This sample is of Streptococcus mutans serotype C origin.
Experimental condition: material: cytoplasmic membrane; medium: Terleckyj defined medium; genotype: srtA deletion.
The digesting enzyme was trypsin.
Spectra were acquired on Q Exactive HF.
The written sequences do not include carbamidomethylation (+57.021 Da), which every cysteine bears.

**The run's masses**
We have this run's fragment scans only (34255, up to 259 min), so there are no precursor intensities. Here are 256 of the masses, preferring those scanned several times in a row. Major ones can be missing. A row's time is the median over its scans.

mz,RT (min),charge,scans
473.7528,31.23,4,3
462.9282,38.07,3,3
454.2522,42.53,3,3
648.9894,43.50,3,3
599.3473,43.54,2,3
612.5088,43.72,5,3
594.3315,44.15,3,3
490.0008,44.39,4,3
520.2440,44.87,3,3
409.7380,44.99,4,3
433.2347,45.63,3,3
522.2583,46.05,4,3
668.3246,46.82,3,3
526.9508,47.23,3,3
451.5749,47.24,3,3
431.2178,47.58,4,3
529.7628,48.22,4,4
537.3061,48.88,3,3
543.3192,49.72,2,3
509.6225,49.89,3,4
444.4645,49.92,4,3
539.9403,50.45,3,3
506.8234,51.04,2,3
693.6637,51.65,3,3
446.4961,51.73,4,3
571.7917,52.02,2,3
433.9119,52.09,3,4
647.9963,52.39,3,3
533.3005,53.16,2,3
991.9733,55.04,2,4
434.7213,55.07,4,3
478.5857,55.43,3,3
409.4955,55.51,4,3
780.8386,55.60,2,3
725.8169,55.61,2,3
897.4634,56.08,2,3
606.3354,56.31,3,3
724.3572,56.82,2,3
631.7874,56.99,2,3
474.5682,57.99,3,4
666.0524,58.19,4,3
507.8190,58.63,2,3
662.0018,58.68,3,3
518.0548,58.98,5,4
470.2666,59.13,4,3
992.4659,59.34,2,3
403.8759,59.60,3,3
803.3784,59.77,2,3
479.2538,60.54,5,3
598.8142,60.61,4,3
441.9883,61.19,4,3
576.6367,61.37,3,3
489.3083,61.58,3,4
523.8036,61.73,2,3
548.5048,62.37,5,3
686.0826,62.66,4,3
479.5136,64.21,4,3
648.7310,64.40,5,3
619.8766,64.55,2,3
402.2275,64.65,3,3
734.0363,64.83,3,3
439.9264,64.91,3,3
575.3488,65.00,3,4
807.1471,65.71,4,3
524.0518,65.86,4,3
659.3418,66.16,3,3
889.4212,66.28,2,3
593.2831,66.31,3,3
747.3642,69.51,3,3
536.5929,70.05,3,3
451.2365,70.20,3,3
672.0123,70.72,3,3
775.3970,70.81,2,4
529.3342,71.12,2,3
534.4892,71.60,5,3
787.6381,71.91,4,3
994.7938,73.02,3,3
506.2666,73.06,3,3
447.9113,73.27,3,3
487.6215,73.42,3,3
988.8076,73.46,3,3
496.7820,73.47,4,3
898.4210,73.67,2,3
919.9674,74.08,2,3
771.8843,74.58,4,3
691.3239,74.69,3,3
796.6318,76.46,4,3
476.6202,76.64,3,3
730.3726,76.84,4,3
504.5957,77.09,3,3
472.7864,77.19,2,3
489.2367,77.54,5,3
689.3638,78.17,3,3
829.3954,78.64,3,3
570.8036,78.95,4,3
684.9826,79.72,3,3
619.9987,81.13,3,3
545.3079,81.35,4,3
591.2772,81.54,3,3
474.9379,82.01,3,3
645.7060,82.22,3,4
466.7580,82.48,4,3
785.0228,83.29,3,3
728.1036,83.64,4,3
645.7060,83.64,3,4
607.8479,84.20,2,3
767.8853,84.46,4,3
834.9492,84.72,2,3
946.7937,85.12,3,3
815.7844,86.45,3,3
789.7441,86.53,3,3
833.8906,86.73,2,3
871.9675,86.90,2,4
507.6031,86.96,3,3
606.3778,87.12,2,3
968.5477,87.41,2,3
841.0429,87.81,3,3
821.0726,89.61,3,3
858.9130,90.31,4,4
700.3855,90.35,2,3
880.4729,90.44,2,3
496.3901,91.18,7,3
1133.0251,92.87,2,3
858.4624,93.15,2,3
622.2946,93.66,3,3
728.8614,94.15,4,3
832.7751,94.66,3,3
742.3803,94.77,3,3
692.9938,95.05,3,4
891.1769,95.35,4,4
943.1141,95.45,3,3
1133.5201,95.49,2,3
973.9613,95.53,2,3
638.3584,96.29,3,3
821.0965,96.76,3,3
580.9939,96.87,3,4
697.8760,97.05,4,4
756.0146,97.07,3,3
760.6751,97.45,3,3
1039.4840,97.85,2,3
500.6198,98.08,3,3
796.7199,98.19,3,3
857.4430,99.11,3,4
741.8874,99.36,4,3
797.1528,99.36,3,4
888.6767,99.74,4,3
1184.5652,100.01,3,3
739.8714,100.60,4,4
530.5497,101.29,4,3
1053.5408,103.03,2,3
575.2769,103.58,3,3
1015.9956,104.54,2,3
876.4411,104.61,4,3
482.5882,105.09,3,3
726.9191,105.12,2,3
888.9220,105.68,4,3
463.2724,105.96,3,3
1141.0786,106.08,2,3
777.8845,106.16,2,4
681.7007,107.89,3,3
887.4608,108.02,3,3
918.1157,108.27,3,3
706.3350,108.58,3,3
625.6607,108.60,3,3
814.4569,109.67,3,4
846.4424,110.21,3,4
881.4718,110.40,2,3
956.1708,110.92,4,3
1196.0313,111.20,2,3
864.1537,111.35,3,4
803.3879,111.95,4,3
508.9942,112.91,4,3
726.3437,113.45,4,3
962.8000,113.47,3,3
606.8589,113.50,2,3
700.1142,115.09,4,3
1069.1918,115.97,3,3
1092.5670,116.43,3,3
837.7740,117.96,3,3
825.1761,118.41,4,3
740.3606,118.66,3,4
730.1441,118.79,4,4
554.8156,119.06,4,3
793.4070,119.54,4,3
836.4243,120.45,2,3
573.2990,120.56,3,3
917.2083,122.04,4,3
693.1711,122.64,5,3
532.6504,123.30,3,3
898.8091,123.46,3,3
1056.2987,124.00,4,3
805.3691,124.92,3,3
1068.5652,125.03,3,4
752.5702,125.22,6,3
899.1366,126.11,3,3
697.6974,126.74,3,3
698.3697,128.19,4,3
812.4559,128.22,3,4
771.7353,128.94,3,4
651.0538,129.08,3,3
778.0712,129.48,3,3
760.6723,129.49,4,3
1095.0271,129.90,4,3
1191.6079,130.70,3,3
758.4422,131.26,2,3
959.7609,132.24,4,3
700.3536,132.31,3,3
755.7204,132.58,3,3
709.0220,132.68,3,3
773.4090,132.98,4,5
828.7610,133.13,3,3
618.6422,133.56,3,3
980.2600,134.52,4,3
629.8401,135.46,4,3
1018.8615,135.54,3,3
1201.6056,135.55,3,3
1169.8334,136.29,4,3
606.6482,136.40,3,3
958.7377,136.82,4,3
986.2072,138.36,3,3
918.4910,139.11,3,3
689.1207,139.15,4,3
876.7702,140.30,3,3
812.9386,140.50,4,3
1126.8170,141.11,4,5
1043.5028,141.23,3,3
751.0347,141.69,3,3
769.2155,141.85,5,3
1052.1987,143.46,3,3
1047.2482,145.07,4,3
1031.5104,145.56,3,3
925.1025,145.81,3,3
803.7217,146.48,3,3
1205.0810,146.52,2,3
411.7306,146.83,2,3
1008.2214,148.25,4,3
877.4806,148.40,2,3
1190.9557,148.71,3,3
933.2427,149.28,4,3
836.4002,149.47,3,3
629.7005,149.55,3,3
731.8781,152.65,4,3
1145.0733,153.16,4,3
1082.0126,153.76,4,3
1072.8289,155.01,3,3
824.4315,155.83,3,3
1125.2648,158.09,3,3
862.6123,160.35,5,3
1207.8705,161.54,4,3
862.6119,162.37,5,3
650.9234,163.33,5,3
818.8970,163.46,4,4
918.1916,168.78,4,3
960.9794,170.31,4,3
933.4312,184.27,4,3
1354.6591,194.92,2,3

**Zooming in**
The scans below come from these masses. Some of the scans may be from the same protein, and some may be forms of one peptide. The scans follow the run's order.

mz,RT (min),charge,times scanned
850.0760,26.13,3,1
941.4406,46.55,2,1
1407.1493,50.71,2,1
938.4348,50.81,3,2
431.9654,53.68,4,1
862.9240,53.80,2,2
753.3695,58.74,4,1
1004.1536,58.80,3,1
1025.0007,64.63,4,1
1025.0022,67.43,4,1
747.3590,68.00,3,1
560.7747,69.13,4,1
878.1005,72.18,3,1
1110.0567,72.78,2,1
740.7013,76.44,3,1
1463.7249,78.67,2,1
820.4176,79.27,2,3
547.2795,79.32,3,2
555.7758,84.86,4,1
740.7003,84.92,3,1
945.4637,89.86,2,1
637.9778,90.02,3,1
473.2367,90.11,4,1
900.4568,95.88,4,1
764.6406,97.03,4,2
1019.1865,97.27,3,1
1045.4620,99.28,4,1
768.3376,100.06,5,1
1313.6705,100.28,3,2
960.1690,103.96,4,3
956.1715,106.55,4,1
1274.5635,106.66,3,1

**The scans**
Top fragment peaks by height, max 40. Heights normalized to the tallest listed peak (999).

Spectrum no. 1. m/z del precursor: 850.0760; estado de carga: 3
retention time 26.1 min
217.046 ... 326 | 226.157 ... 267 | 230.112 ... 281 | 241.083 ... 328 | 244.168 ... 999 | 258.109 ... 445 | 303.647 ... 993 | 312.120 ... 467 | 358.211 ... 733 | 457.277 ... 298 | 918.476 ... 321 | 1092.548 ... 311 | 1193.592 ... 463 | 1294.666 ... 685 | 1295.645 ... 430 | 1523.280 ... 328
ID: QEAASSQTNHTVTTSSSSTSVVNPK
Assignment confidence: 90%
Also possible: none in contention
Peak annotations:
226.157,y2-18
230.112,a2
241.083,b2-17
244.168,y2
258.109,b2
312.120,b3-17
358.211,y3
457.277,y4
918.476,y9
1092.548,y11
1193.592,y12
1294.666,y13

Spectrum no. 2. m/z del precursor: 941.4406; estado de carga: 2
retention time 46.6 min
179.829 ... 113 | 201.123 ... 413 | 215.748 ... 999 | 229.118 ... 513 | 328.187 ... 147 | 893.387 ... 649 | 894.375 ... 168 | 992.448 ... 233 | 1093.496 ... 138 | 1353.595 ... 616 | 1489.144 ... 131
ID: EVVSNPYTVGETASN(+0.98)GEK
Assignment confidence: 75%
Also possible: other [25%]
Peak annotations:
201.123,a2
229.118,b2
328.187,b3
893.387,y9
992.448,y10
1093.496,y11
1353.595,y13

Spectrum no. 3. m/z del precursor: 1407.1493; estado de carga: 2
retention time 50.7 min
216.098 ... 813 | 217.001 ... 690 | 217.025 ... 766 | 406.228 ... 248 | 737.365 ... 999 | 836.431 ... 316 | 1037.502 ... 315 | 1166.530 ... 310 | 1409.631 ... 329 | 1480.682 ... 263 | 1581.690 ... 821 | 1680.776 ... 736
ID: SQISNDSNTSVVTANEESNVTTEATSK
Assignment confidence: 90%
Also possible: none in contention
Peak annotations:
216.098,b2
406.228,y4
737.365,y7
836.431,y8
1037.502,y10
1409.631,y13
1480.682,y14
1680.776,y16

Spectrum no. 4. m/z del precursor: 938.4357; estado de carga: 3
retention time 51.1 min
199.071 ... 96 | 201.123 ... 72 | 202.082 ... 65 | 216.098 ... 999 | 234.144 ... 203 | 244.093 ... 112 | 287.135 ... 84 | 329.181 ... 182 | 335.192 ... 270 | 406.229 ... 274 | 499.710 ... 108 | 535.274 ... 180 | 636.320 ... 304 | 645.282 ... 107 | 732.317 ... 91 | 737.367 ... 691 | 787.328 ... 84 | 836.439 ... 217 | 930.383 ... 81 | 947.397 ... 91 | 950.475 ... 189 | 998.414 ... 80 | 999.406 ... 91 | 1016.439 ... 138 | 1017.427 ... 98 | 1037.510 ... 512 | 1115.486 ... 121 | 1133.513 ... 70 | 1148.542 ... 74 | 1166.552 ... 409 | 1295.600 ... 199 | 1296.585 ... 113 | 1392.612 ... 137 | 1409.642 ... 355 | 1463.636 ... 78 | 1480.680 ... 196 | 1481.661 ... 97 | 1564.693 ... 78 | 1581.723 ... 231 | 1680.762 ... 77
The same neutral mass as scan 3, at another charge and at about the same time. The peaks in common include that scan's b2, y4, y7, y8, y10, y13 and y14.
ID: SQISNDSNTSVVTANEESNVTTEATSK
Assignment confidence: 99%
Also possible: none in contention
Peak annotations:
199.071,b2-17
201.123,internal IS
202.082,internal SN
216.098,b2
234.144,y2
244.093,internal NE
287.135,internal TAN
329.181,b3
335.192,y3
406.229,y4
535.274,y5
636.320,y6
645.282,b6
732.317,b7
737.367,y7
836.439,y8
930.383,b9-17
947.397,b9
950.475,y9
1016.439,b10-18
1017.427,b10-17
1037.510,y10
1115.486,b11-18
1133.513,b11
1148.542,y11-18
1166.552,y11
1295.600,y12
1392.612,y13-17
1409.642,y13
1463.636,y14-17
1480.680,y14
1564.693,y15-17
1581.723,y15

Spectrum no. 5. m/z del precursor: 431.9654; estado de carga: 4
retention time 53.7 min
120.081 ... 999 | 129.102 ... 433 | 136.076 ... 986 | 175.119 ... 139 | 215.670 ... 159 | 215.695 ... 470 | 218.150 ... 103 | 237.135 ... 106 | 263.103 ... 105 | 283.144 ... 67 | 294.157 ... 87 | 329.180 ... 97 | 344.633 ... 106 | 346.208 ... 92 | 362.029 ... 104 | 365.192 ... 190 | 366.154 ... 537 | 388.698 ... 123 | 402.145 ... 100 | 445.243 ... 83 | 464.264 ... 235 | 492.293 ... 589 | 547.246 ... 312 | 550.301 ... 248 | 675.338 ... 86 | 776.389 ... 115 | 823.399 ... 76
ID: VHGAVQYFDASGFQAK
Assignment confidence: 99%
Also possible: none in contention
Peak annotations:
120.081,immonium F
129.102,y1-18
136.076,immonium Y
218.150,y2
237.135,b2
263.103,internal FD
294.157,b3
329.180,y3-17
346.208,y3
365.192,b4
464.264,b5
550.301,y5
823.399,y8

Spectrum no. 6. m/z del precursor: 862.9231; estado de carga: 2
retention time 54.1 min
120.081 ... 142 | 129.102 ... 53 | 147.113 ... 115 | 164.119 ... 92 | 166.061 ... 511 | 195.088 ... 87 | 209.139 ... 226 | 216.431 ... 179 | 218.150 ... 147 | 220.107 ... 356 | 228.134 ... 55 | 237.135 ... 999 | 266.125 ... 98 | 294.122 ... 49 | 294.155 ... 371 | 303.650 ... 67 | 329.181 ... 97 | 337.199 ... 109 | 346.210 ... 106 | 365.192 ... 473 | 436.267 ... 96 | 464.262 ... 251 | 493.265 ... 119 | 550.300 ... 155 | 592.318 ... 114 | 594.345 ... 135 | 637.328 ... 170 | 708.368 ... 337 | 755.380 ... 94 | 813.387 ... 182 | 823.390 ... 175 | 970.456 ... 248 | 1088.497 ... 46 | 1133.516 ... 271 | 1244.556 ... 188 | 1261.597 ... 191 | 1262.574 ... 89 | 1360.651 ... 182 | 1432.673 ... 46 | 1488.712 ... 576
The same neutral mass as scan 5, at another charge and at about the same time. Shared peaks include scan 5's b2, b3, b4, b5, y2, y3, y5 and y8.
ID: VHGAVQYFDASGFQAK
Assignment confidence: 99%
Also possible: none in contention
Peak annotations:
120.081,immonium F
129.102,y1-18
147.113,y1
195.088,internal HG
209.139,a2
218.150,y2
228.134,internal VQ
237.135,b2
266.125,internal HGA
294.155,b3
329.181,y3-17
337.199,a4
346.210,y3
365.192,b4
436.267,a5
464.262,b5
550.300,y5
592.318,b6
637.328,y6
708.368,y7
755.380,b7
813.387,y15^2+
823.390,y8
970.456,y9
1088.497,b10
1133.516,y10
1244.556,y11-17
1261.597,y11
1360.651,y12
1488.712,y14

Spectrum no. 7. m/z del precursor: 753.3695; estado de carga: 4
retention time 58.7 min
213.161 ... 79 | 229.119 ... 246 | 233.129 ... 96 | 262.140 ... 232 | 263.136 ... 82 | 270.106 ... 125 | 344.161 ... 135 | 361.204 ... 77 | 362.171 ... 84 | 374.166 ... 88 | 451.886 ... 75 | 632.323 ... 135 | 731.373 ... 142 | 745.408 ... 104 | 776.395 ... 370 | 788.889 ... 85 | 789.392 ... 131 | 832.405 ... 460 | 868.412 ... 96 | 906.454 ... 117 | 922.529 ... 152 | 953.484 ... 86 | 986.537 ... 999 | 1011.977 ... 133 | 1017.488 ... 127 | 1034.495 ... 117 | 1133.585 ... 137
ID: EVVSNPYTVGETASN(+0.98)GEKLQNQTTTVDK
Assignment confidence: 85%
Also possible: other [15%]
Peak annotations:
229.119,b2
262.140,y2
344.161,internal PYT-18
361.204,y3
362.171,internal PYT
731.373,y13^2+
788.889,y14^2+
789.392,b7
832.405,y15^2+
906.454,y8
1017.488,y9-17
1034.495,y9

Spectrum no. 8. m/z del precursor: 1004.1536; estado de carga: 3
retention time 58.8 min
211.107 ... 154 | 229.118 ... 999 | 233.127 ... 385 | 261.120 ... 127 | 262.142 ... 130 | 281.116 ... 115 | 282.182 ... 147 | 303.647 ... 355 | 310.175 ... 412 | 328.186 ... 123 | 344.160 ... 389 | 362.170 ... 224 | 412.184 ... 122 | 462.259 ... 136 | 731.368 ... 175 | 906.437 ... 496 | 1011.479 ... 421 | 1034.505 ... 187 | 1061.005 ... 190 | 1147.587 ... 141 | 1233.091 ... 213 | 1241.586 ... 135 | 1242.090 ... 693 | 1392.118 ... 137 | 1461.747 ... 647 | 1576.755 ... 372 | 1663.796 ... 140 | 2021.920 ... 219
Same neutral mass as scan 7, at another charge and at about the same time. Recurring here: scan 7's b2, y2, y8, y9 and y13^2+.
ID: EVVSNPYTVGETASN(+0.98)GEKLQNQTTTVDK
Assignment confidence: 90%
Also possible: none in contention
Peak annotations:
211.107,b2-18
229.118,b2
233.127,internal PY-28
261.120,internal PY
262.142,y2
310.175,b3-18
328.186,b3
344.160,internal PYT-18
362.170,internal PYT
462.259,y4
731.368,y13^2+
906.437,y8
1011.479,y19^2+
1034.505,y9
1061.005,y20^2+
1147.587,y10
1233.091,y23-17^2+
1241.586,y23^2+
1461.747,y13
1576.755,y14
1663.796,y15
2021.920,y19

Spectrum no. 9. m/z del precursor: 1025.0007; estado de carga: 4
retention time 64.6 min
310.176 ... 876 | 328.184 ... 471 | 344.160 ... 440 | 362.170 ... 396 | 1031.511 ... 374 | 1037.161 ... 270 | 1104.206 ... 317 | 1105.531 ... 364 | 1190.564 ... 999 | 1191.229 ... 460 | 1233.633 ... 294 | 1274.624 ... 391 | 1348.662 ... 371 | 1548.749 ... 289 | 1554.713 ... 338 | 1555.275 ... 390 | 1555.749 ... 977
ID: EVVSNPYTVGETASN(+0.98)GEKLQNQTTTVDKTSEAAANNISK
Assignment confidence: 45%
Also possible: EVVSN(+0.98)PYTVGETASNGEKLQNQTTTVDKTSEAAANNISK [5%]; other [50%]
Peak annotations (best match):
310.176,b3-18
328.184,b3
344.160,internal PYT-18
362.170,internal PYT
1105.531,y11
1233.633,y12
1274.624,y24^2+
1348.662,y13

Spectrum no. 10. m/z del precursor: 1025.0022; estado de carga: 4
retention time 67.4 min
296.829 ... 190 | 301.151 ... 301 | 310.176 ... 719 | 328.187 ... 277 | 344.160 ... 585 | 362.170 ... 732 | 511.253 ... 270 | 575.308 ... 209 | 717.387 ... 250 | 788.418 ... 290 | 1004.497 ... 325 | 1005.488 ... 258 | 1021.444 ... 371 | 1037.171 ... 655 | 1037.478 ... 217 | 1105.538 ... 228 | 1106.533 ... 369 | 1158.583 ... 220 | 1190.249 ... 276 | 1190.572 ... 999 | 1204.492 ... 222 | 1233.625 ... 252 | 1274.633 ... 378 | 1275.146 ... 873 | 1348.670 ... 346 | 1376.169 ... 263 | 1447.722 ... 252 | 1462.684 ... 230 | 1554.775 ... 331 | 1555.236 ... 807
ID: EVVSNPYTVGETASN(+0.98)GEKLQNQTTTVDKTSEAAANNISK
Assignment confidence: 40%
Also possible: EVVSNPYTVGETASNGEKLQNQTTTVDKTSEAAANNISK picked at isotope +1 [35%]; EVVSNPYTVGETASNGEKLQN(+0.98)QTTTVDKTSEAAANNISK [5%]; other [20%]
Peak annotations (best match):
301.151,internal VSN
310.176,b3-18
328.187,b3
344.160,internal PYT-18
362.170,internal PYT
511.253,b5-18
575.308,y5
717.387,y7
788.418,y8
1004.497,y10
1105.538,y11
1190.249,y34^3+
1233.625,y12
1274.633,y24^2+
1348.670,y13
1447.722,y14
1554.775,y30^2+

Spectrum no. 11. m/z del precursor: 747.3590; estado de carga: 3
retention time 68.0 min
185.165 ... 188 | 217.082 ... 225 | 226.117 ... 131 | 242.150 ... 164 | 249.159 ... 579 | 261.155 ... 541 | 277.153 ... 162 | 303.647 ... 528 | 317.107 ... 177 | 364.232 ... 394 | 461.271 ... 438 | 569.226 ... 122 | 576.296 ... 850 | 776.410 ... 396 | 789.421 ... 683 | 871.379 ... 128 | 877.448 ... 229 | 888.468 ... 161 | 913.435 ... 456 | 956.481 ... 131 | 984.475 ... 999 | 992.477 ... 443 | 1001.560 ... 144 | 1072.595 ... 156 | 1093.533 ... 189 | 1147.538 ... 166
ID: ILHFDETGAYTDTSIDTVNK
Assignment confidence: 99%
Also possible: none in contention
Peak annotations:
217.082,internal TD
261.155,y2
364.232,b3
461.271,y4
576.296,y5
776.410,y7
877.448,y8
913.435,b8
956.481,a9
984.475,b9
992.477,y9
1093.533,y10
1147.538,b10

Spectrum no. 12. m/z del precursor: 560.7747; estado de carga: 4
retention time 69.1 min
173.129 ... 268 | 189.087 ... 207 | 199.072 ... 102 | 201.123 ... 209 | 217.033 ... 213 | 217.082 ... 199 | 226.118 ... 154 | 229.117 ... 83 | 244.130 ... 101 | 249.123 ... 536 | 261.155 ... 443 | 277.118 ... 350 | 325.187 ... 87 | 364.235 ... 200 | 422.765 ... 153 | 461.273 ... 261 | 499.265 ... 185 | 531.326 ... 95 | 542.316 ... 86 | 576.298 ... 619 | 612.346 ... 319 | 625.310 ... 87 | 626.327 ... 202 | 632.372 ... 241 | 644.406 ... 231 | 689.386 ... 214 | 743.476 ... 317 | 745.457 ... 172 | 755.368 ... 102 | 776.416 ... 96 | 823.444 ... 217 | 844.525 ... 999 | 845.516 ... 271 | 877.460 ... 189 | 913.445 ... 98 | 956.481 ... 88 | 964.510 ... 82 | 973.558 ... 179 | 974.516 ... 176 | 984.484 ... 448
Same neutral mass as scan 11, in a different charge state. Shared peaks include scan 11's b3, b8, b9, y2, y4, y5, y7 and y8.
ID: ILHFDETGAYTDTSIDTVNK
Assignment confidence: 99%
Also possible: none in contention
Peak annotations:
244.130,y2-17
261.155,y2
364.235,b3
461.273,y4
576.298,y5
626.327,b5
689.386,y6
755.368,b6
776.416,y7
877.460,y8
913.445,b8
956.481,a9
984.484,b9

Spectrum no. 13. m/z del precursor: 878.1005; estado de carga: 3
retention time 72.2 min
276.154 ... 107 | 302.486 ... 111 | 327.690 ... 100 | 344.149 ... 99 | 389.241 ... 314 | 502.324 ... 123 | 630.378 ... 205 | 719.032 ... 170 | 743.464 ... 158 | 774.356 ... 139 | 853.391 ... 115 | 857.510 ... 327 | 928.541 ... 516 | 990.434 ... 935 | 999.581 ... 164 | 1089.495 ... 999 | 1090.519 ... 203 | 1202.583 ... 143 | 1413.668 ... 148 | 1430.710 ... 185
ID: KQTTEADTDVIDDSNAANLQILEK
Assignment confidence: 99%
Also possible: none in contention
Peak annotations:
276.154,y2
389.241,y3
502.324,y4
630.378,y5
743.464,y6
774.356,b7
857.510,y7
928.541,y8
990.434,b9
999.581,y9
1089.495,b10
1202.583,b11
1413.668,y13-17
1430.710,y13

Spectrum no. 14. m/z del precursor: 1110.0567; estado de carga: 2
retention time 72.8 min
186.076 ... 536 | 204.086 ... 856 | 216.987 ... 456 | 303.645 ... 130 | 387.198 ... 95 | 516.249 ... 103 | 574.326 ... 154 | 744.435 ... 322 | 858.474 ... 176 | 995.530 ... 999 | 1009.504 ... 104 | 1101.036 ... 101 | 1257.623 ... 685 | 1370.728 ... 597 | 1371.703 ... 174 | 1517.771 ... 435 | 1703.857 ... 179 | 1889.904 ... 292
ID: NSKGEWFLFDHNGIAVTGAR
Assignment confidence: 99%
Also possible: none in contention
Peak annotations:
387.198,b4
516.249,b5
574.326,y6
744.435,y8
858.474,y9
995.530,y10
1009.504,y18^2+
1101.036,parent-18^2+
1257.623,y12
1370.728,y13
1517.771,y14
1703.857,y15
1889.904,y17

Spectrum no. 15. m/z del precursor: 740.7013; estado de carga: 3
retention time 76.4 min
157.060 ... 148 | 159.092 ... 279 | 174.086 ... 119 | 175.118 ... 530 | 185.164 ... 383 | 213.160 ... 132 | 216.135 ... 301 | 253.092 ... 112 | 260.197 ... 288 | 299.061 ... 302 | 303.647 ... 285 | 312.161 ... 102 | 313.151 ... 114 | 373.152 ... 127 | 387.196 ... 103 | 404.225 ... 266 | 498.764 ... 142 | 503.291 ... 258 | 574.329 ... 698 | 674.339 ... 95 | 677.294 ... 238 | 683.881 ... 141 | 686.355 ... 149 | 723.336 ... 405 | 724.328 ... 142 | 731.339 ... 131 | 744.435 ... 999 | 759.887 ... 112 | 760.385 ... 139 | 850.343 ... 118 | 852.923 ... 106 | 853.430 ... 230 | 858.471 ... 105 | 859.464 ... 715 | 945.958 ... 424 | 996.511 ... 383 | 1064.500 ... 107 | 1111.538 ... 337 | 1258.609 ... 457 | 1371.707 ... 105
Against scan 14, this peptide measures about 0.98 Da heavier. Recurring here: scan 14's b4, y6 and y8. Shifted by that mass: that scan's y9 to 859.464, y10 to 996.511, y12 to 1258.609, y13 to 1371.707.
ID: NSKGEWFLFDHN(+0.98)GIAVTGAR
Assignment confidence: 99%
Also possible: none in contention
Peak annotations:
159.092,immonium W
174.086,a2
175.118,y1
216.135,internal SK
253.092,internal DH
312.161,b3-18
313.151,b3-17
373.152,internal GEW
387.196,b4
404.225,y4
498.764,y10^2+
503.291,y5
574.329,y6
686.355,y13^2+
744.435,y8
759.887,y14^2+
760.385,y14^2+ 13C
852.923,y15^2+
859.464,y9
945.958,y17^2+
996.511,y10
1111.538,y11
1258.609,y12
1371.707,y13

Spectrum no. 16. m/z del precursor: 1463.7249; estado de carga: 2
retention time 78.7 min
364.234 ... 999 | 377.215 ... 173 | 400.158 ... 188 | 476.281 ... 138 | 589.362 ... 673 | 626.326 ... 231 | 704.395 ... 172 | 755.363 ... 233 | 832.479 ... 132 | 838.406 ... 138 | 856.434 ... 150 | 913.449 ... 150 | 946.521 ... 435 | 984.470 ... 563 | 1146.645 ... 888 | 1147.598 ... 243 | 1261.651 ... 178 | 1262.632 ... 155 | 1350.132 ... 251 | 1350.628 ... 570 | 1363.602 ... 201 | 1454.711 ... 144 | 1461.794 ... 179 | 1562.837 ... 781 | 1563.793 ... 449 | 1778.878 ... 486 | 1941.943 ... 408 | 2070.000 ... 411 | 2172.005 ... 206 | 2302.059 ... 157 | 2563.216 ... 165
ID: ILHFDETGAYTDTSIDTVNKDIVTTR picked at isotope +1
Assignment confidence: 99%
Also possible: none in contention
Peak annotations:
364.234,b3
377.215,y3
400.158,internal HFD
476.281,y4
589.362,y5
626.326,b5
704.395,y6
755.363,b6
832.479,y7
838.406,b7-18
856.434,b7
913.449,b8
946.521,y8
984.470,b9
1146.645,y10
1261.651,y11
1350.132,y24^2+
1350.628,y24^2+ 13C
1363.602,b12
1454.711,parent-17^2+
1461.794,y13
1562.837,y14
1778.878,y16
1941.943,y17
2070.000,y19

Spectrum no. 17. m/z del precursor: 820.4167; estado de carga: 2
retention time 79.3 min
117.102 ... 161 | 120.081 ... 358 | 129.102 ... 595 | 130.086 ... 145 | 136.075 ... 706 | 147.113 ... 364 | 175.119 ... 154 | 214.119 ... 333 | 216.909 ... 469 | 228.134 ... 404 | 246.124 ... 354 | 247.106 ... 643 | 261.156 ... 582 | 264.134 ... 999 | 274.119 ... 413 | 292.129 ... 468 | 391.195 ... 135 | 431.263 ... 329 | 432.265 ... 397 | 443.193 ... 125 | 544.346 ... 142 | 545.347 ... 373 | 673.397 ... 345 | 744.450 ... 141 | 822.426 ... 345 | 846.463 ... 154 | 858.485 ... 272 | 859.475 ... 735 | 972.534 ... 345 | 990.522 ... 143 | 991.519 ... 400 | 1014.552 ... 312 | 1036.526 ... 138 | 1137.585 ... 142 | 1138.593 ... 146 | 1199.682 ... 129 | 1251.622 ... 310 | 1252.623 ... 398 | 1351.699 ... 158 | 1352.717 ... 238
ID: QYVNFMNAQLGINK
Assignment confidence: 90%
Also possible: none in contention
Peak annotations:
120.081,immonium F
129.102,y1-18
130.086,y1-17
136.075,immonium Y
147.113,y1
261.156,y2
264.134,a2
274.119,b2-18
292.129,b2
391.195,b3
431.263,y4
544.346,y5

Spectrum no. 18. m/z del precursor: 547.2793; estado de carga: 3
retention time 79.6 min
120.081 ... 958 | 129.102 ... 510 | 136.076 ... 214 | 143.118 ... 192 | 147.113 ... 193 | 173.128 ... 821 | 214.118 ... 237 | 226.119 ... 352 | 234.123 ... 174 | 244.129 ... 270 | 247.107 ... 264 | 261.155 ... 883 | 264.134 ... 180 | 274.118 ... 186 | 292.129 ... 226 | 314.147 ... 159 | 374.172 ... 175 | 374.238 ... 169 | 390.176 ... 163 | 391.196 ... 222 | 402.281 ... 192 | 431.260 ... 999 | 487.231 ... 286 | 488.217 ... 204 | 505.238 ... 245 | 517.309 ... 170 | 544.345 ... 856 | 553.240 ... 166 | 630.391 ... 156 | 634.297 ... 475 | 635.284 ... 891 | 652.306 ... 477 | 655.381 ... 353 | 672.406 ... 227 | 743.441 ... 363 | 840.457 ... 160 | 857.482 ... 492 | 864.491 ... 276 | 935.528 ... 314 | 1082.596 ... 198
Same neutral mass as scan 17, at another charge and at about the same time. Recurring here: scan 17's b2, b3, y1, y2, y4 and y5.
ID: QYVNFMNAQLGINK
Assignment confidence: 99%
Also possible: none in contention
Peak annotations:
120.081,immonium F
129.102,y1-18
136.076,immonium Y
147.113,y1
214.118,internal VN
244.129,y2-17
261.155,y2
264.134,a2
274.118,b2-18
292.129,b2
314.147,internal NAQ
374.172,b3-17
374.238,y3
391.196,b3
431.260,y4
487.231,b4-18
488.217,b4-17
505.238,b4
544.345,y5
634.297,b5-18
635.284,b5-17
652.306,b5
655.381,y6-17
672.406,y6
743.441,y7
840.457,y8-17
857.482,y8
Another precursor seems to contribute: SLNNQFASFIDKVR, charge 3, m/z 546.96; its peaks: y3 402.281, y4 517.309, y5 630.391, y7 864.491, y8 935.528, y9 1082.596

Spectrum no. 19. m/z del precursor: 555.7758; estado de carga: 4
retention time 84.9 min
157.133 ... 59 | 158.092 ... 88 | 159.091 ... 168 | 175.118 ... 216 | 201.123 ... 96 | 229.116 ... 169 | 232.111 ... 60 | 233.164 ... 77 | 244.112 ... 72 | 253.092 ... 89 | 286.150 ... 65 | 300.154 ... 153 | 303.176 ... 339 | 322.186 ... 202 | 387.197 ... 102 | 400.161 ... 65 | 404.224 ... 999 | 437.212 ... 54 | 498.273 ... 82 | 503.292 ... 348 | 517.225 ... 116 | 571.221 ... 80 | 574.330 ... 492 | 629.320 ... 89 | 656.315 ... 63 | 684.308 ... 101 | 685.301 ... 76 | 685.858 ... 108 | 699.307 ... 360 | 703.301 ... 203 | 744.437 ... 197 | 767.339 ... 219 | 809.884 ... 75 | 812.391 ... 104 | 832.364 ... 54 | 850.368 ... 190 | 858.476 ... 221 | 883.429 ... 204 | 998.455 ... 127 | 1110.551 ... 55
The same neutral mass as scan 15, in a different charge state, but 8 min later. A modification may sit on another residue here, which would move the fragments between the two sites. Shared peaks include scan 15's y1, y4, y5, y6 and y8.
ID: N(+0.98)SKGEWFLFDHNGIAVTGAR
Assignment confidence: 95%
Also possible: none in contention
Peak annotations:
158.092,y1-17
159.091,immonium W
175.118,y1
201.123,internal VT
253.092,internal DH
286.150,y3-17
303.176,y3
387.197,y4-17
400.161,internal FDH
404.224,y4
498.273,y10^2+
503.292,y5
517.225,b5
574.330,y6
629.320,y12^2+
685.301,b6-18
685.858,y13^2+
703.301,b6
744.437,y8
767.339,b13^2+
832.364,b7-18
850.368,b7
858.476,y9
1110.551,y11

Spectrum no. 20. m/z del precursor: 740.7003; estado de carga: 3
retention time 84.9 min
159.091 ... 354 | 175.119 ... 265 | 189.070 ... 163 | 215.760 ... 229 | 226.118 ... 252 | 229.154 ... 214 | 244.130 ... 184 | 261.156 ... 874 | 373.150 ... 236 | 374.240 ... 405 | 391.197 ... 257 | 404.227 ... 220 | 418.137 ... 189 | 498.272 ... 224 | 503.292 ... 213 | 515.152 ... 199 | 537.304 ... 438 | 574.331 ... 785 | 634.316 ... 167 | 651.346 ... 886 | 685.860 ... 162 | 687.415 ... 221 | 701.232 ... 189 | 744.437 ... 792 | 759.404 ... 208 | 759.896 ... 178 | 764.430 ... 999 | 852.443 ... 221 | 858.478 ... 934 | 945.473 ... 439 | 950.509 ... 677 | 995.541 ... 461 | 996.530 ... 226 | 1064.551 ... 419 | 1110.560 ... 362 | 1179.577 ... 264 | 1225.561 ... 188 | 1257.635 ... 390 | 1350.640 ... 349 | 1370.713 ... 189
The same precursor as scan 15, but 8 min later. A modification may sit on another residue here, which would move the fragments between the two sites. The peaks in common include that scan's y1, y4, y5, y6 and y8.
ID: N(+0.98)SKGEWFLFDHNGIAVTGAR
Assignment confidence: 55%
Also possible: NSKGEWFLFDHNGIAVTGAR picked at isotope +1 [25%]; other [20%]
Either deamidation, or the instrument picked a heavier isotope.
Peak annotations (best match):
159.091,immonium W
175.119,y1
373.150,internal GEW
404.227,y4
498.272,y10^2+
503.292,y5
574.331,y6
685.860,y13^2+
687.415,y7
744.437,y8
759.404,y14^2+
852.443,y15^2+
858.478,y9
945.473,y17^2+
995.541,y10
1110.560,y11
1225.561,b10
1257.635,y12
1370.713,y13

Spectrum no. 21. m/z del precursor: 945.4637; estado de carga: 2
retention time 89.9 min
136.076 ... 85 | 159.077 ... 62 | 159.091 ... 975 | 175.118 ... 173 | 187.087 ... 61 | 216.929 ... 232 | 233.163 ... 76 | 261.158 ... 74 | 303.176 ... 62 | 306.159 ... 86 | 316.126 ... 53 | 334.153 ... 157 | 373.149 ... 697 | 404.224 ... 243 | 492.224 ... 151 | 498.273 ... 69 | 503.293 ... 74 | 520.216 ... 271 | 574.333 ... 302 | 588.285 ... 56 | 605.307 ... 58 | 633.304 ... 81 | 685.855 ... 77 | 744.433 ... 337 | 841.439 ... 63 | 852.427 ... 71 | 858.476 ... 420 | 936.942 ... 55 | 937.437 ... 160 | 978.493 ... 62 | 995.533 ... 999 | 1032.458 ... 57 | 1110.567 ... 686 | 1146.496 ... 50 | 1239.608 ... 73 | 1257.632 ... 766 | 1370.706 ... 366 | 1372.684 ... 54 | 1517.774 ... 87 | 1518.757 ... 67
Relative to scan 14, the neutral mass is about 329.19 Da lighter. Shared peaks include scan 14's y6, y8, y9, y10, y12, y13 and y14.
ID: GEWFLFDHNGIAVTGAR
Assignment confidence: 99%
Also possible: none in contention
Peak annotations:
159.077,a2
159.091,immonium W
175.118,y1
233.163,internal FL-28
261.158,internal FL
303.176,y3
306.159,internal WF-28
316.126,internal EW
334.153,internal WF
373.149,b3
404.224,y4
492.224,a4
498.273,y10^2+
503.293,y5
520.216,b4
574.333,y6
605.307,a5
633.304,b5
685.855,y13^2+
744.433,y8
841.439,y9-17
852.427,y15^2+
858.476,y9
936.942,parent-17^2+
978.493,y10-17
995.533,y10
1032.458,b8
1110.567,y11
1146.496,b9
1239.608,y12-18
1257.632,y12
1370.706,y13
1517.774,y14

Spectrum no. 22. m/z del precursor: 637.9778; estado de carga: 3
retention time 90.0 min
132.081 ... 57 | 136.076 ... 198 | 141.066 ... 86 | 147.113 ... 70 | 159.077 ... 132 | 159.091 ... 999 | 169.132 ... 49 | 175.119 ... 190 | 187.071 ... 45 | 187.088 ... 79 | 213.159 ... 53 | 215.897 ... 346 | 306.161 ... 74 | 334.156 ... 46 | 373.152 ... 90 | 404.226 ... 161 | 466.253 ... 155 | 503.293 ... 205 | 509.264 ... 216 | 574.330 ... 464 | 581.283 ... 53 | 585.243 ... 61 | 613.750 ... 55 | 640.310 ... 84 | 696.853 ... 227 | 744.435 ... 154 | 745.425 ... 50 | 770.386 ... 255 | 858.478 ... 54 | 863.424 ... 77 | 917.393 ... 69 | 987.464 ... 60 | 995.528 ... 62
Relative to scan 21, the neutral mass is about 22.00 Da heavier. Shared peaks include scan 21's b3, y1, y4, y5, y6, y8, y9 and y10. Shifted by that mass, divided by the ion's charge: scan 21's y13^2+ to 696.853, y15^2+ to 863.424.
ID: GEWFLFDHNGIAVTGAR and a sodium ion in place of a proton (+21.982 Da), position not fixed by the fragments
Assignment confidence: 90%
Also possible: none in contention
Peak annotations:
159.077,a2
159.091,immonium W
175.119,y1
187.071,b2
306.161,internal WF-28
334.156,internal WF
373.152,b3
404.226,y4
503.293,y5
574.330,y6
640.310,y12^2+
696.853,y13^2+
744.435,y8
770.386,y14^2+
858.478,y9
863.424,y15^2+
995.528,y10

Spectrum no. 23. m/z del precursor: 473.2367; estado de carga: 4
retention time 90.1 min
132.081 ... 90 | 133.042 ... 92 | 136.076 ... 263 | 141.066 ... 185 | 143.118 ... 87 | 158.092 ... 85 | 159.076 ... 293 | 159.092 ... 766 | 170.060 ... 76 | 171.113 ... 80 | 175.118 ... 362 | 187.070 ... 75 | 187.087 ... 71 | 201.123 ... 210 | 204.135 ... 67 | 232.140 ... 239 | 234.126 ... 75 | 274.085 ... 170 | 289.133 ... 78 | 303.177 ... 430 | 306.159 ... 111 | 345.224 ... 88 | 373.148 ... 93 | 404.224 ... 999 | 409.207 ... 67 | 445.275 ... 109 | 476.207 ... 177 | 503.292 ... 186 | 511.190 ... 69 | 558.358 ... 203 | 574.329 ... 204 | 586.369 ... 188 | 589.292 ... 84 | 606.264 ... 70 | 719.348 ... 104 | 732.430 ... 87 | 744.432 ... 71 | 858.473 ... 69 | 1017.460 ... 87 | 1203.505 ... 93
Same neutral mass as scan 21, in a different charge state and at about the same time. Shared peaks include scan 21's b3, y1, y3, y4, y5, y6, y8 and y9.
ID: GEWFLFDHNGIAVTGAR
Assignment confidence: 99%
Also possible: none in contention
Peak annotations:
143.118,internal GI-28
158.092,y1-17
159.076,a2
159.092,immonium W
171.113,internal GI
175.118,y1
187.070,b2
201.123,internal VT
303.177,y3
373.148,b3
404.224,y4
503.292,y5
574.329,y6
744.432,y8
858.473,y9
1203.505,b10

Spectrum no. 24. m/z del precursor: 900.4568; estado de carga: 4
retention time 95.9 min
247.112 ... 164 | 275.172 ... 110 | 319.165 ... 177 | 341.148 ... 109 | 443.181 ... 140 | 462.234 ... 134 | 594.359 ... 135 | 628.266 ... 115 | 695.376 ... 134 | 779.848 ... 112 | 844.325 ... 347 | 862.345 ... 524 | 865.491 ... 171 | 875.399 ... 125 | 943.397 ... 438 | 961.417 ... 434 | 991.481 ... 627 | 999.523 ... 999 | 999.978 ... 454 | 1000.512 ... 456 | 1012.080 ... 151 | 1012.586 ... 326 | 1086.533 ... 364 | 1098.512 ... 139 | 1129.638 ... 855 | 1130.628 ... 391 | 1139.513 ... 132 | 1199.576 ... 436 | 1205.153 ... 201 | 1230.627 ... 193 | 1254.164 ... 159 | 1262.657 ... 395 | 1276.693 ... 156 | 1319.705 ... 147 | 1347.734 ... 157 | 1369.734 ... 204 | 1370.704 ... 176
ID: QTTEADTDVIDDSNAAN(+0.98)LQILEKLPNVKEIDGK
Assignment confidence: 20%
Also possible: QTTEADTDVIDDSNAANLQILEKLPN(+0.98)VKEIDGK [15%]; QTTEADTDVIDDSNAANLQ(+0.98)ILEKLPNVKEIDGK [10%]; QTTEADTDVIDDSNAANLQILEKLPNVKEIDGK picked at isotope +1 [10%]; other [45%]
Peak annotations (best match):
319.165,y3
443.181,b4-17
628.266,b6-18
862.345,b8
943.397,b9-18
961.417,b9
1012.080,y18^2+
1012.586,y18^2+ 13C
1254.164,y23-18^2+
1319.705,y24^2+

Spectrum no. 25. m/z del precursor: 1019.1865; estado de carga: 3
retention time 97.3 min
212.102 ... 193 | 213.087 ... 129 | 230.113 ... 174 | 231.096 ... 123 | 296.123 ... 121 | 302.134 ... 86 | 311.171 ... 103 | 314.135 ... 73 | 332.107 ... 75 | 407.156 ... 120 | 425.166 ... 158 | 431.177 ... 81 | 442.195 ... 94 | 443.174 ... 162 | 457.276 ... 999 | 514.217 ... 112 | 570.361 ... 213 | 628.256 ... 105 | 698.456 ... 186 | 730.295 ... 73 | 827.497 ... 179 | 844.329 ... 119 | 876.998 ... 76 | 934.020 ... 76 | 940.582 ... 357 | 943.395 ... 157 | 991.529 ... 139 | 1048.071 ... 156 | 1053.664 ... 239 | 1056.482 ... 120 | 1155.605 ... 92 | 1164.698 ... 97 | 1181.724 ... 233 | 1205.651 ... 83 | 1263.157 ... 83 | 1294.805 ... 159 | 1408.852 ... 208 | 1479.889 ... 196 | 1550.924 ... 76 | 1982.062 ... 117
ID: QTTEADTDVIDDSNAANLQILEKLPNVK
Assignment confidence: 99%
Also possible: none in contention
Peak annotations:
212.102,b2-18
213.087,b2-17
230.113,b2
231.096,internal TE
302.134,internal TEA
311.171,internal PNV
314.135,b3-17
332.107,internal DTD
431.177,internal DTDV
442.195,b4-18
443.174,b4-17
457.276,y4
514.217,b5-17
570.361,y5
628.256,b6-18
698.456,y6
730.295,b7-17
827.497,y7
844.329,b8-18
934.020,y17^2+
940.582,y8
943.395,b9-18
991.529,y18^2+
1048.071,y19^2+
1053.664,y9
1056.482,b10-18
1164.698,y10-17
1181.724,y10
1205.651,y22^2+
1263.157,y23^2+
1294.805,y11
1408.852,y12
1479.889,y13
1550.924,y14
1982.062,y18

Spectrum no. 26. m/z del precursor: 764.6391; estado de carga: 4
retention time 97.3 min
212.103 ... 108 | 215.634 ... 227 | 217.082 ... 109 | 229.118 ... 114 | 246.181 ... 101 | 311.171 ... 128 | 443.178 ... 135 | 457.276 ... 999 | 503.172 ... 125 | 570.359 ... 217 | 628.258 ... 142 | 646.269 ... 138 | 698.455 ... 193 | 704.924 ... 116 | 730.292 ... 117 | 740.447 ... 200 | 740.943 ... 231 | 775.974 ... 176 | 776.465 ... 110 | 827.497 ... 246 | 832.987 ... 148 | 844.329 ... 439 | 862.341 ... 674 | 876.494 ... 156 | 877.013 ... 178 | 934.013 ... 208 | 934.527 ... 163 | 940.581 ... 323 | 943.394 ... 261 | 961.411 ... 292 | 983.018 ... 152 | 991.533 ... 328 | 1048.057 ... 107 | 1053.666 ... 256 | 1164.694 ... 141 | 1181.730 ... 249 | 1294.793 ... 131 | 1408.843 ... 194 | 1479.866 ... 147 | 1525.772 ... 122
Same neutral mass as scan 25, in a different charge state and at about the same time. Recurring here: scan 25's y9, y10, y11, y12, y13, y17^2+, y18^2+ and y19^2+.
ID: QTTEADTDVIDDSNAANLQILEKLPNVK
Assignment confidence: 99%
Also possible: none in contention
Peak annotations:
212.103,b2-18
217.082,internal DT
229.118,internal ID
246.181,y2
311.171,internal PNV
443.178,b4-17
457.276,y4
570.359,y5
628.258,b6-18
646.269,b6
698.455,y6
704.924,y12^2+
730.292,b7-17
740.447,y13^2+
740.943,y13^2+ 13C
775.974,y14^2+
827.497,y7
832.987,y15^2+
844.329,b8-18
862.341,b8
876.494,y16^2+
934.013,y17^2+
940.581,y8
943.394,b9-18
961.411,b9
983.018,y18-17^2+
991.533,y18^2+
1048.057,y19^2+
1053.666,y9
1164.694,y10-17
1181.730,y10
1294.793,y11
1408.843,y12
1479.866,y13

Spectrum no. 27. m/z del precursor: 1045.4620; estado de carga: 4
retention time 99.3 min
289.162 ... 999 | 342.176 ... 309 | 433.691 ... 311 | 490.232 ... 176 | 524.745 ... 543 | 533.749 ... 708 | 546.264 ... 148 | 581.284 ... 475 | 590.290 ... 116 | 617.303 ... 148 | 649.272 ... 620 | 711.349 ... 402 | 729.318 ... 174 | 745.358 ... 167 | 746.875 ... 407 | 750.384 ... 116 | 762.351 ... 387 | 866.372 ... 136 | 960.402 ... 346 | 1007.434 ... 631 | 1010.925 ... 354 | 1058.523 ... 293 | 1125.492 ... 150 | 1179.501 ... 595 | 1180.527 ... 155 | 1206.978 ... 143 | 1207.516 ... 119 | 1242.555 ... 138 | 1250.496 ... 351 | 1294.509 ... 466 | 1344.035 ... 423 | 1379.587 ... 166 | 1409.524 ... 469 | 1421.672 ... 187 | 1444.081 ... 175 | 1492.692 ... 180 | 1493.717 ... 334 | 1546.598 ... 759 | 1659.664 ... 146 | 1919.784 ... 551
ID: NDKAANDHLSILEAWSYDDTPYLHDDGDNMINMDNR
Assignment confidence: 85%
Also possible: NDKAANDHLSILEAWSYNDTPYLHDDGDNMINMDNR picked at isotope +1 [10%]
The fragments do not clearly separate these candidates.
Peak annotations (best match):
289.162,y2
433.691,b8^2+
490.232,b9^2+
524.745,b10-18^2+
533.749,b10^2+
581.284,b11-18^2+
590.290,b11^2+
649.272,y5
711.349,b13^2+
729.318,b7
746.875,b14^2+
762.351,y6
866.372,b8
960.402,y16^2+
1007.434,y8
1010.925,y17^2+
1179.501,y10
1294.509,y11
1344.035,y22^2+
1409.524,y12
1444.081,y24^2+
1546.598,y13
1659.664,y14
1919.784,y16

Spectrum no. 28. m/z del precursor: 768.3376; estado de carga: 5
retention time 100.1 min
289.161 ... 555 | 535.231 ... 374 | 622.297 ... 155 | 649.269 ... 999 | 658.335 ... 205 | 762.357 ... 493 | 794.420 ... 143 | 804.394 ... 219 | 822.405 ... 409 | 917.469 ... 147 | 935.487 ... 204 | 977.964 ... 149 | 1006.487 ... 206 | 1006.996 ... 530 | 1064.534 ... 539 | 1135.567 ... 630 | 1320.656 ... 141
Compared with scan 27, this peptide measures about 341.17 Da lighter. The peaks in common include that scan's y2, y5 and y6.
ID: AANDHLSILEAWSYDDTPYLHDDGDNM(+15.99)INMDNR
Assignment confidence: 55%
Also possible: AANDHLSILEAWSYNDTPYLHDDGDNM(+15.99)INMDNR picked at isotope +1 [35%]
The fragments do not clearly separate these candidates.
Peak annotations (best match):
289.161,y2
535.231,y4
622.297,b6
649.269,y5
762.357,y6
804.394,b8-18
822.405,b8
917.469,b9-18
935.487,b9
1064.534,b10
1135.567,b11

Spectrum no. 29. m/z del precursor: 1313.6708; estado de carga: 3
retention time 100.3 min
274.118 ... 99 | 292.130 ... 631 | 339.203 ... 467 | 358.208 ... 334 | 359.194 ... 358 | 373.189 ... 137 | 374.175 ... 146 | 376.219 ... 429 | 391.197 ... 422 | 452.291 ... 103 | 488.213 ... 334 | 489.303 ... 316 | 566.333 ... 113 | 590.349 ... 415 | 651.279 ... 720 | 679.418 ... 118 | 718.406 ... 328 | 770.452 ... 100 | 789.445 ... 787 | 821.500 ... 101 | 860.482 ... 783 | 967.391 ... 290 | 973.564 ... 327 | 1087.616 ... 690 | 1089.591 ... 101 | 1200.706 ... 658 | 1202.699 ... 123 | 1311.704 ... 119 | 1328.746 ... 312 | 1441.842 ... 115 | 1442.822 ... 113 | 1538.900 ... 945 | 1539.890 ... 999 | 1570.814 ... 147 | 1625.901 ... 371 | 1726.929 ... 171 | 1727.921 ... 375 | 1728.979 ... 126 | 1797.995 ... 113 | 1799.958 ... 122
ID: QYVNYM(+15.99)NGQLGIHQTYNTATSPLQLNLAAQTIQTK
Assignment confidence: 90%
Also possible: none in contention
Peak annotations:
274.118,b2-18
292.130,b2
339.203,internal PLQ
358.208,y3-18
359.194,y3-17
373.189,b3-18
374.175,b3-17
376.219,y3
391.197,b3
488.213,b4-17
489.303,y4
590.349,y5
651.279,b5-17
718.406,y6
789.445,y7
860.482,y8
973.564,y9
1087.616,y10
1200.706,y11
1311.704,y12-17
1328.746,y12
1441.842,y13
1538.900,y14
1539.890,y14 13C
1625.901,y15
1797.995,y17

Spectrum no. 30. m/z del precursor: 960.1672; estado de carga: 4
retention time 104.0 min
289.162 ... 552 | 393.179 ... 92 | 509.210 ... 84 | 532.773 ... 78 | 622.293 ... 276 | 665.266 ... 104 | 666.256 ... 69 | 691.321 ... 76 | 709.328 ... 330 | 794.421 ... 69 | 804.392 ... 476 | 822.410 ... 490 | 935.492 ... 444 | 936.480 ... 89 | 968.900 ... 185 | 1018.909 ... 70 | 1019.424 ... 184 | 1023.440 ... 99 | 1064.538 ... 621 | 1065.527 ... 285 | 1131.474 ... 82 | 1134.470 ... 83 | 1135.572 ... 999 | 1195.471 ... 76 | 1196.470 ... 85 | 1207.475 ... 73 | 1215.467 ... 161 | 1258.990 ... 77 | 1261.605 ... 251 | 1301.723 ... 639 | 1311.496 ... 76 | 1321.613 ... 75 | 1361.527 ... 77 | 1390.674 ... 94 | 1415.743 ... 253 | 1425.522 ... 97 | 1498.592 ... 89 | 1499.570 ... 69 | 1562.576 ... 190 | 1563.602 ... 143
ID: AANDHLSILEAWSYDDTPYLHDDGDNMINM(+15.99)DNR
Assignment confidence: 85%
Also possible: AANDHLSILEAWSYDDTPYLHDDGDNM(+15.99)INMDNR [10%]
Localization is not certain.
Peak annotations (best match):
289.162,y2
509.210,b5
532.773,b10^2+
622.293,b6
665.266,y5
691.321,b7-18
709.328,b7
804.392,b8-18
822.410,b8
935.492,b9
1018.909,y17^2+
1023.440,y8
1064.538,b10
1135.572,b11
1195.471,y10
1196.470,y10 13C
1215.467,y20^2+
1258.990,y21^2+
1361.527,y12-64
1390.674,b13-18
1425.522,y12
1498.592,y13-64
1562.576,y13

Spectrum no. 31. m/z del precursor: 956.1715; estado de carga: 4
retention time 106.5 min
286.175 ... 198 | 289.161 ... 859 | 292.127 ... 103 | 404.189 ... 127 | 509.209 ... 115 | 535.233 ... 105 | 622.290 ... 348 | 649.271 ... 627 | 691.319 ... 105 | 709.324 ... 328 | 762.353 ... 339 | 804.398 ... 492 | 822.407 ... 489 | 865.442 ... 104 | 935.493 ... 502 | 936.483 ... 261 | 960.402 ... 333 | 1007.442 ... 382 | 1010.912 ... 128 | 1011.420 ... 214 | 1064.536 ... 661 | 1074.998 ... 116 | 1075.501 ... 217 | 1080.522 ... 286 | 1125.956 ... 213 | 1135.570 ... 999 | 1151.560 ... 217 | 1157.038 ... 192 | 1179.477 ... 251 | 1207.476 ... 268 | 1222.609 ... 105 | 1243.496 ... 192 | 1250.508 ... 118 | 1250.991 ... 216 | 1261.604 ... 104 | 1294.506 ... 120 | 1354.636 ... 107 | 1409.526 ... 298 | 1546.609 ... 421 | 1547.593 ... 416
Relative to scan 30, this peptide measures about 15.98 Da lighter. The peaks in common include that scan's b5, b6, b7, b8, b9, b10, b11 and y2. Moved by the same mass: that scan's y5 to 649.271, y8 to 1007.442, y10 to 1179.477, y12 to 1409.526, y13 to 1546.609.
ID: AANDHLSILEAWSYDDTPYLHDDGDNMINMDNR
Assignment confidence: 90%
Also possible: none in contention
Peak annotations:
289.161,y2
404.189,y3
509.209,b5
535.233,y4
622.290,b6
649.271,y5
691.319,b7-18
709.324,b7
762.353,y6
804.398,b8-18
822.407,b8
935.493,b9
960.402,y16^2+
1007.442,y8
1010.912,y17^2+
1011.420,y17^2+ 13C
1064.536,b10
1125.956,y19^2+
1135.570,b11
1179.477,y10
1207.476,y20^2+
1250.991,y21^2+
1294.506,y11
1409.526,y12
1546.609,y13

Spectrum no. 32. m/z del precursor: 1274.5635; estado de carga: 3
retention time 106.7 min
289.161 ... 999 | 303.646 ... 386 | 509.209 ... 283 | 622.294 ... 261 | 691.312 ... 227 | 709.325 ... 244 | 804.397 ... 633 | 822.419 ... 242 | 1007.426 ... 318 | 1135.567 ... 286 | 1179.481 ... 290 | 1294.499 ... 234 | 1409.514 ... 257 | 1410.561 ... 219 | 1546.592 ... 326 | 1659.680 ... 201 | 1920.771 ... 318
Same neutral mass as scan 31, in a different charge state and at about the same time. Shared peaks include that scan's b8, b11, y2, y8, y10, y11, y12 and y13.
ID: AANDHLSILEAWSYDDTPYLHDDGDNMINMDNR
Assignment confidence: 60%
Also possible: AANDHLSILEAWSYNDTPYLHDDGDNMINMDNR picked at isotope +1 [30%]
The fragments do not clearly separate these candidates.
Peak annotations (best match):
289.161,y2
509.209,b5
622.294,b6
691.312,b7-18
709.325,b7
804.397,b8-18
822.419,b8
1007.426,y8
1135.567,b11
1179.481,y10
1294.499,y11
1409.514,y12
1546.592,y13
1659.680,y14

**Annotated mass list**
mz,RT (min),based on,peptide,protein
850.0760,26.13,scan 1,QEAASSQTNHTVTTSSSSTSVVNPK,a variant or close relative of gtfB
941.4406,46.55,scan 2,EVVSNPYTVGETASN(+0.98)GEK (uncertain),"gtfB, if the peptide is right"
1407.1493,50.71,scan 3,SQISNDSNTSVVTANEESNVTTEATSK,a variant or close relative of gtfB
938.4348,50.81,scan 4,SQISNDSNTSVVTANEESNVTTEATSK,a variant or close relative of gtfB
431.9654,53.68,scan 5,VHGAVQYFDASGFQAK,a variant or close relative of gtfB
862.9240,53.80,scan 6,VHGAVQYFDASGFQAK,a variant or close relative of gtfB
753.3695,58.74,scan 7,EVVSNPYTVGETASN(+0.98)GEKLQNQTTTVDK,gtfB
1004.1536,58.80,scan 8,EVVSNPYTVGETASN(+0.98)GEKLQNQTTTVDK,gtfB
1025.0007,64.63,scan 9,EVVSNPYTVGETASN(+0.98)GEKLQNQTTTVDKTSEAAANNISK (only a guess),"gtfB, if the peptide is right"
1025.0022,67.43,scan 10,EVVSNPYTVGETASN(+0.98)GEKLQNQTTTVDKTSEAAANNISK (only a guess),"gtfB, if the peptide is right"
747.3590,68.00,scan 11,ILHFDETGAYTDTSIDTVNK,gtfB
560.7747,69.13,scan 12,ILHFDETGAYTDTSIDTVNK,gtfB
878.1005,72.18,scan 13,KQTTEADTDVIDDSNAANLQILEK,gtfB
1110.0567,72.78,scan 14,NSKGEWFLFDHNGIAVTGAR,a variant or close relative of gtfB
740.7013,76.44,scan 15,NSKGEWFLFDHN(+0.98)GIAVTGAR,a variant or close relative of gtfB
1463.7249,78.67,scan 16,ILHFDETGAYTDTSIDTVNKDIVTTR picked at isotope +1,gtfB
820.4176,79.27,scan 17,QYVNFMNAQLGINK,a variant or close relative of gtfB
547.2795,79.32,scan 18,QYVNFMNAQLGINK,a variant or close relative of gtfB
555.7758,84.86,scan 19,N(+0.98)SKGEWFLFDHNGIAVTGAR,a variant or close relative of gtfB
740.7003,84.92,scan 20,N(+0.98)SKGEWFLFDHNGIAVTGAR (uncertain),"a variant or close relative of gtfB, if the peptide is right"
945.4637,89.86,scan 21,GEWFLFDHNGIAVTGAR,a variant or close relative of gtfB
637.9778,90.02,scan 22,"GEWFLFDHNGIAVTGAR plus a sodium ion in place of a proton (+21.982 Da), site not determined",a variant or close relative of gtfB
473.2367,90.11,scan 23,GEWFLFDHNGIAVTGAR,a variant or close relative of gtfB
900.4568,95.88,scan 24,QTTEADTDVIDDSNAAN(+0.98)LQILEKLPNVKEIDGK (only a guess),"gtfB, if the peptide is right"
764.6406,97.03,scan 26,QTTEADTDVIDDSNAANLQILEKLPNVK,gtfB
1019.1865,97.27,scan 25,QTTEADTDVIDDSNAANLQILEKLPNVK,gtfB
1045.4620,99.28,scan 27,NDKAANDHLSILEAWSYDDTPYLHDDGDNMINMDNR,a variant or close relative of gtfB
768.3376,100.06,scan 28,AANDHLSILEAWSYDDTPYLHDDGDNM(+15.99)INMDNR (uncertain),"a variant or close relative of gtfB, if the peptide is right"
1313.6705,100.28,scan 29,QYVNYM(+15.99)NGQLGIHQTYNTATSPLQLNLAAQTIQTK,a variant or close relative of gtfB
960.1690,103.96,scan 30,AANDHLSILEAWSYDDTPYLHDDGDNMINM(+15.99)DNR (site uncertain),a variant or close relative of gtfB
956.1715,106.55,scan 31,AANDHLSILEAWSYDDTPYLHDDGDNMINMDNR,a variant or close relative of gtfB
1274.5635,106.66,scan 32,AANDHLSILEAWSYDDTPYLHDDGDNMINMDNR (uncertain),"a variant or close relative of gtfB, if the peptide is right"

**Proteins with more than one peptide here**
- Scans 1, 3, 4, 5, 6, 7, 8, 11, 12, 13, 14, 15, 16, 17, 18, 19, 21, 22, 23, 25, 26, 27, 29, 30 and 31: 14 peptides of Glucosyltransferase-I (gtfB, P08987) or of its close relatives. Scans 2, 9, 10, 20, 24, 28 and 32 may belong here too.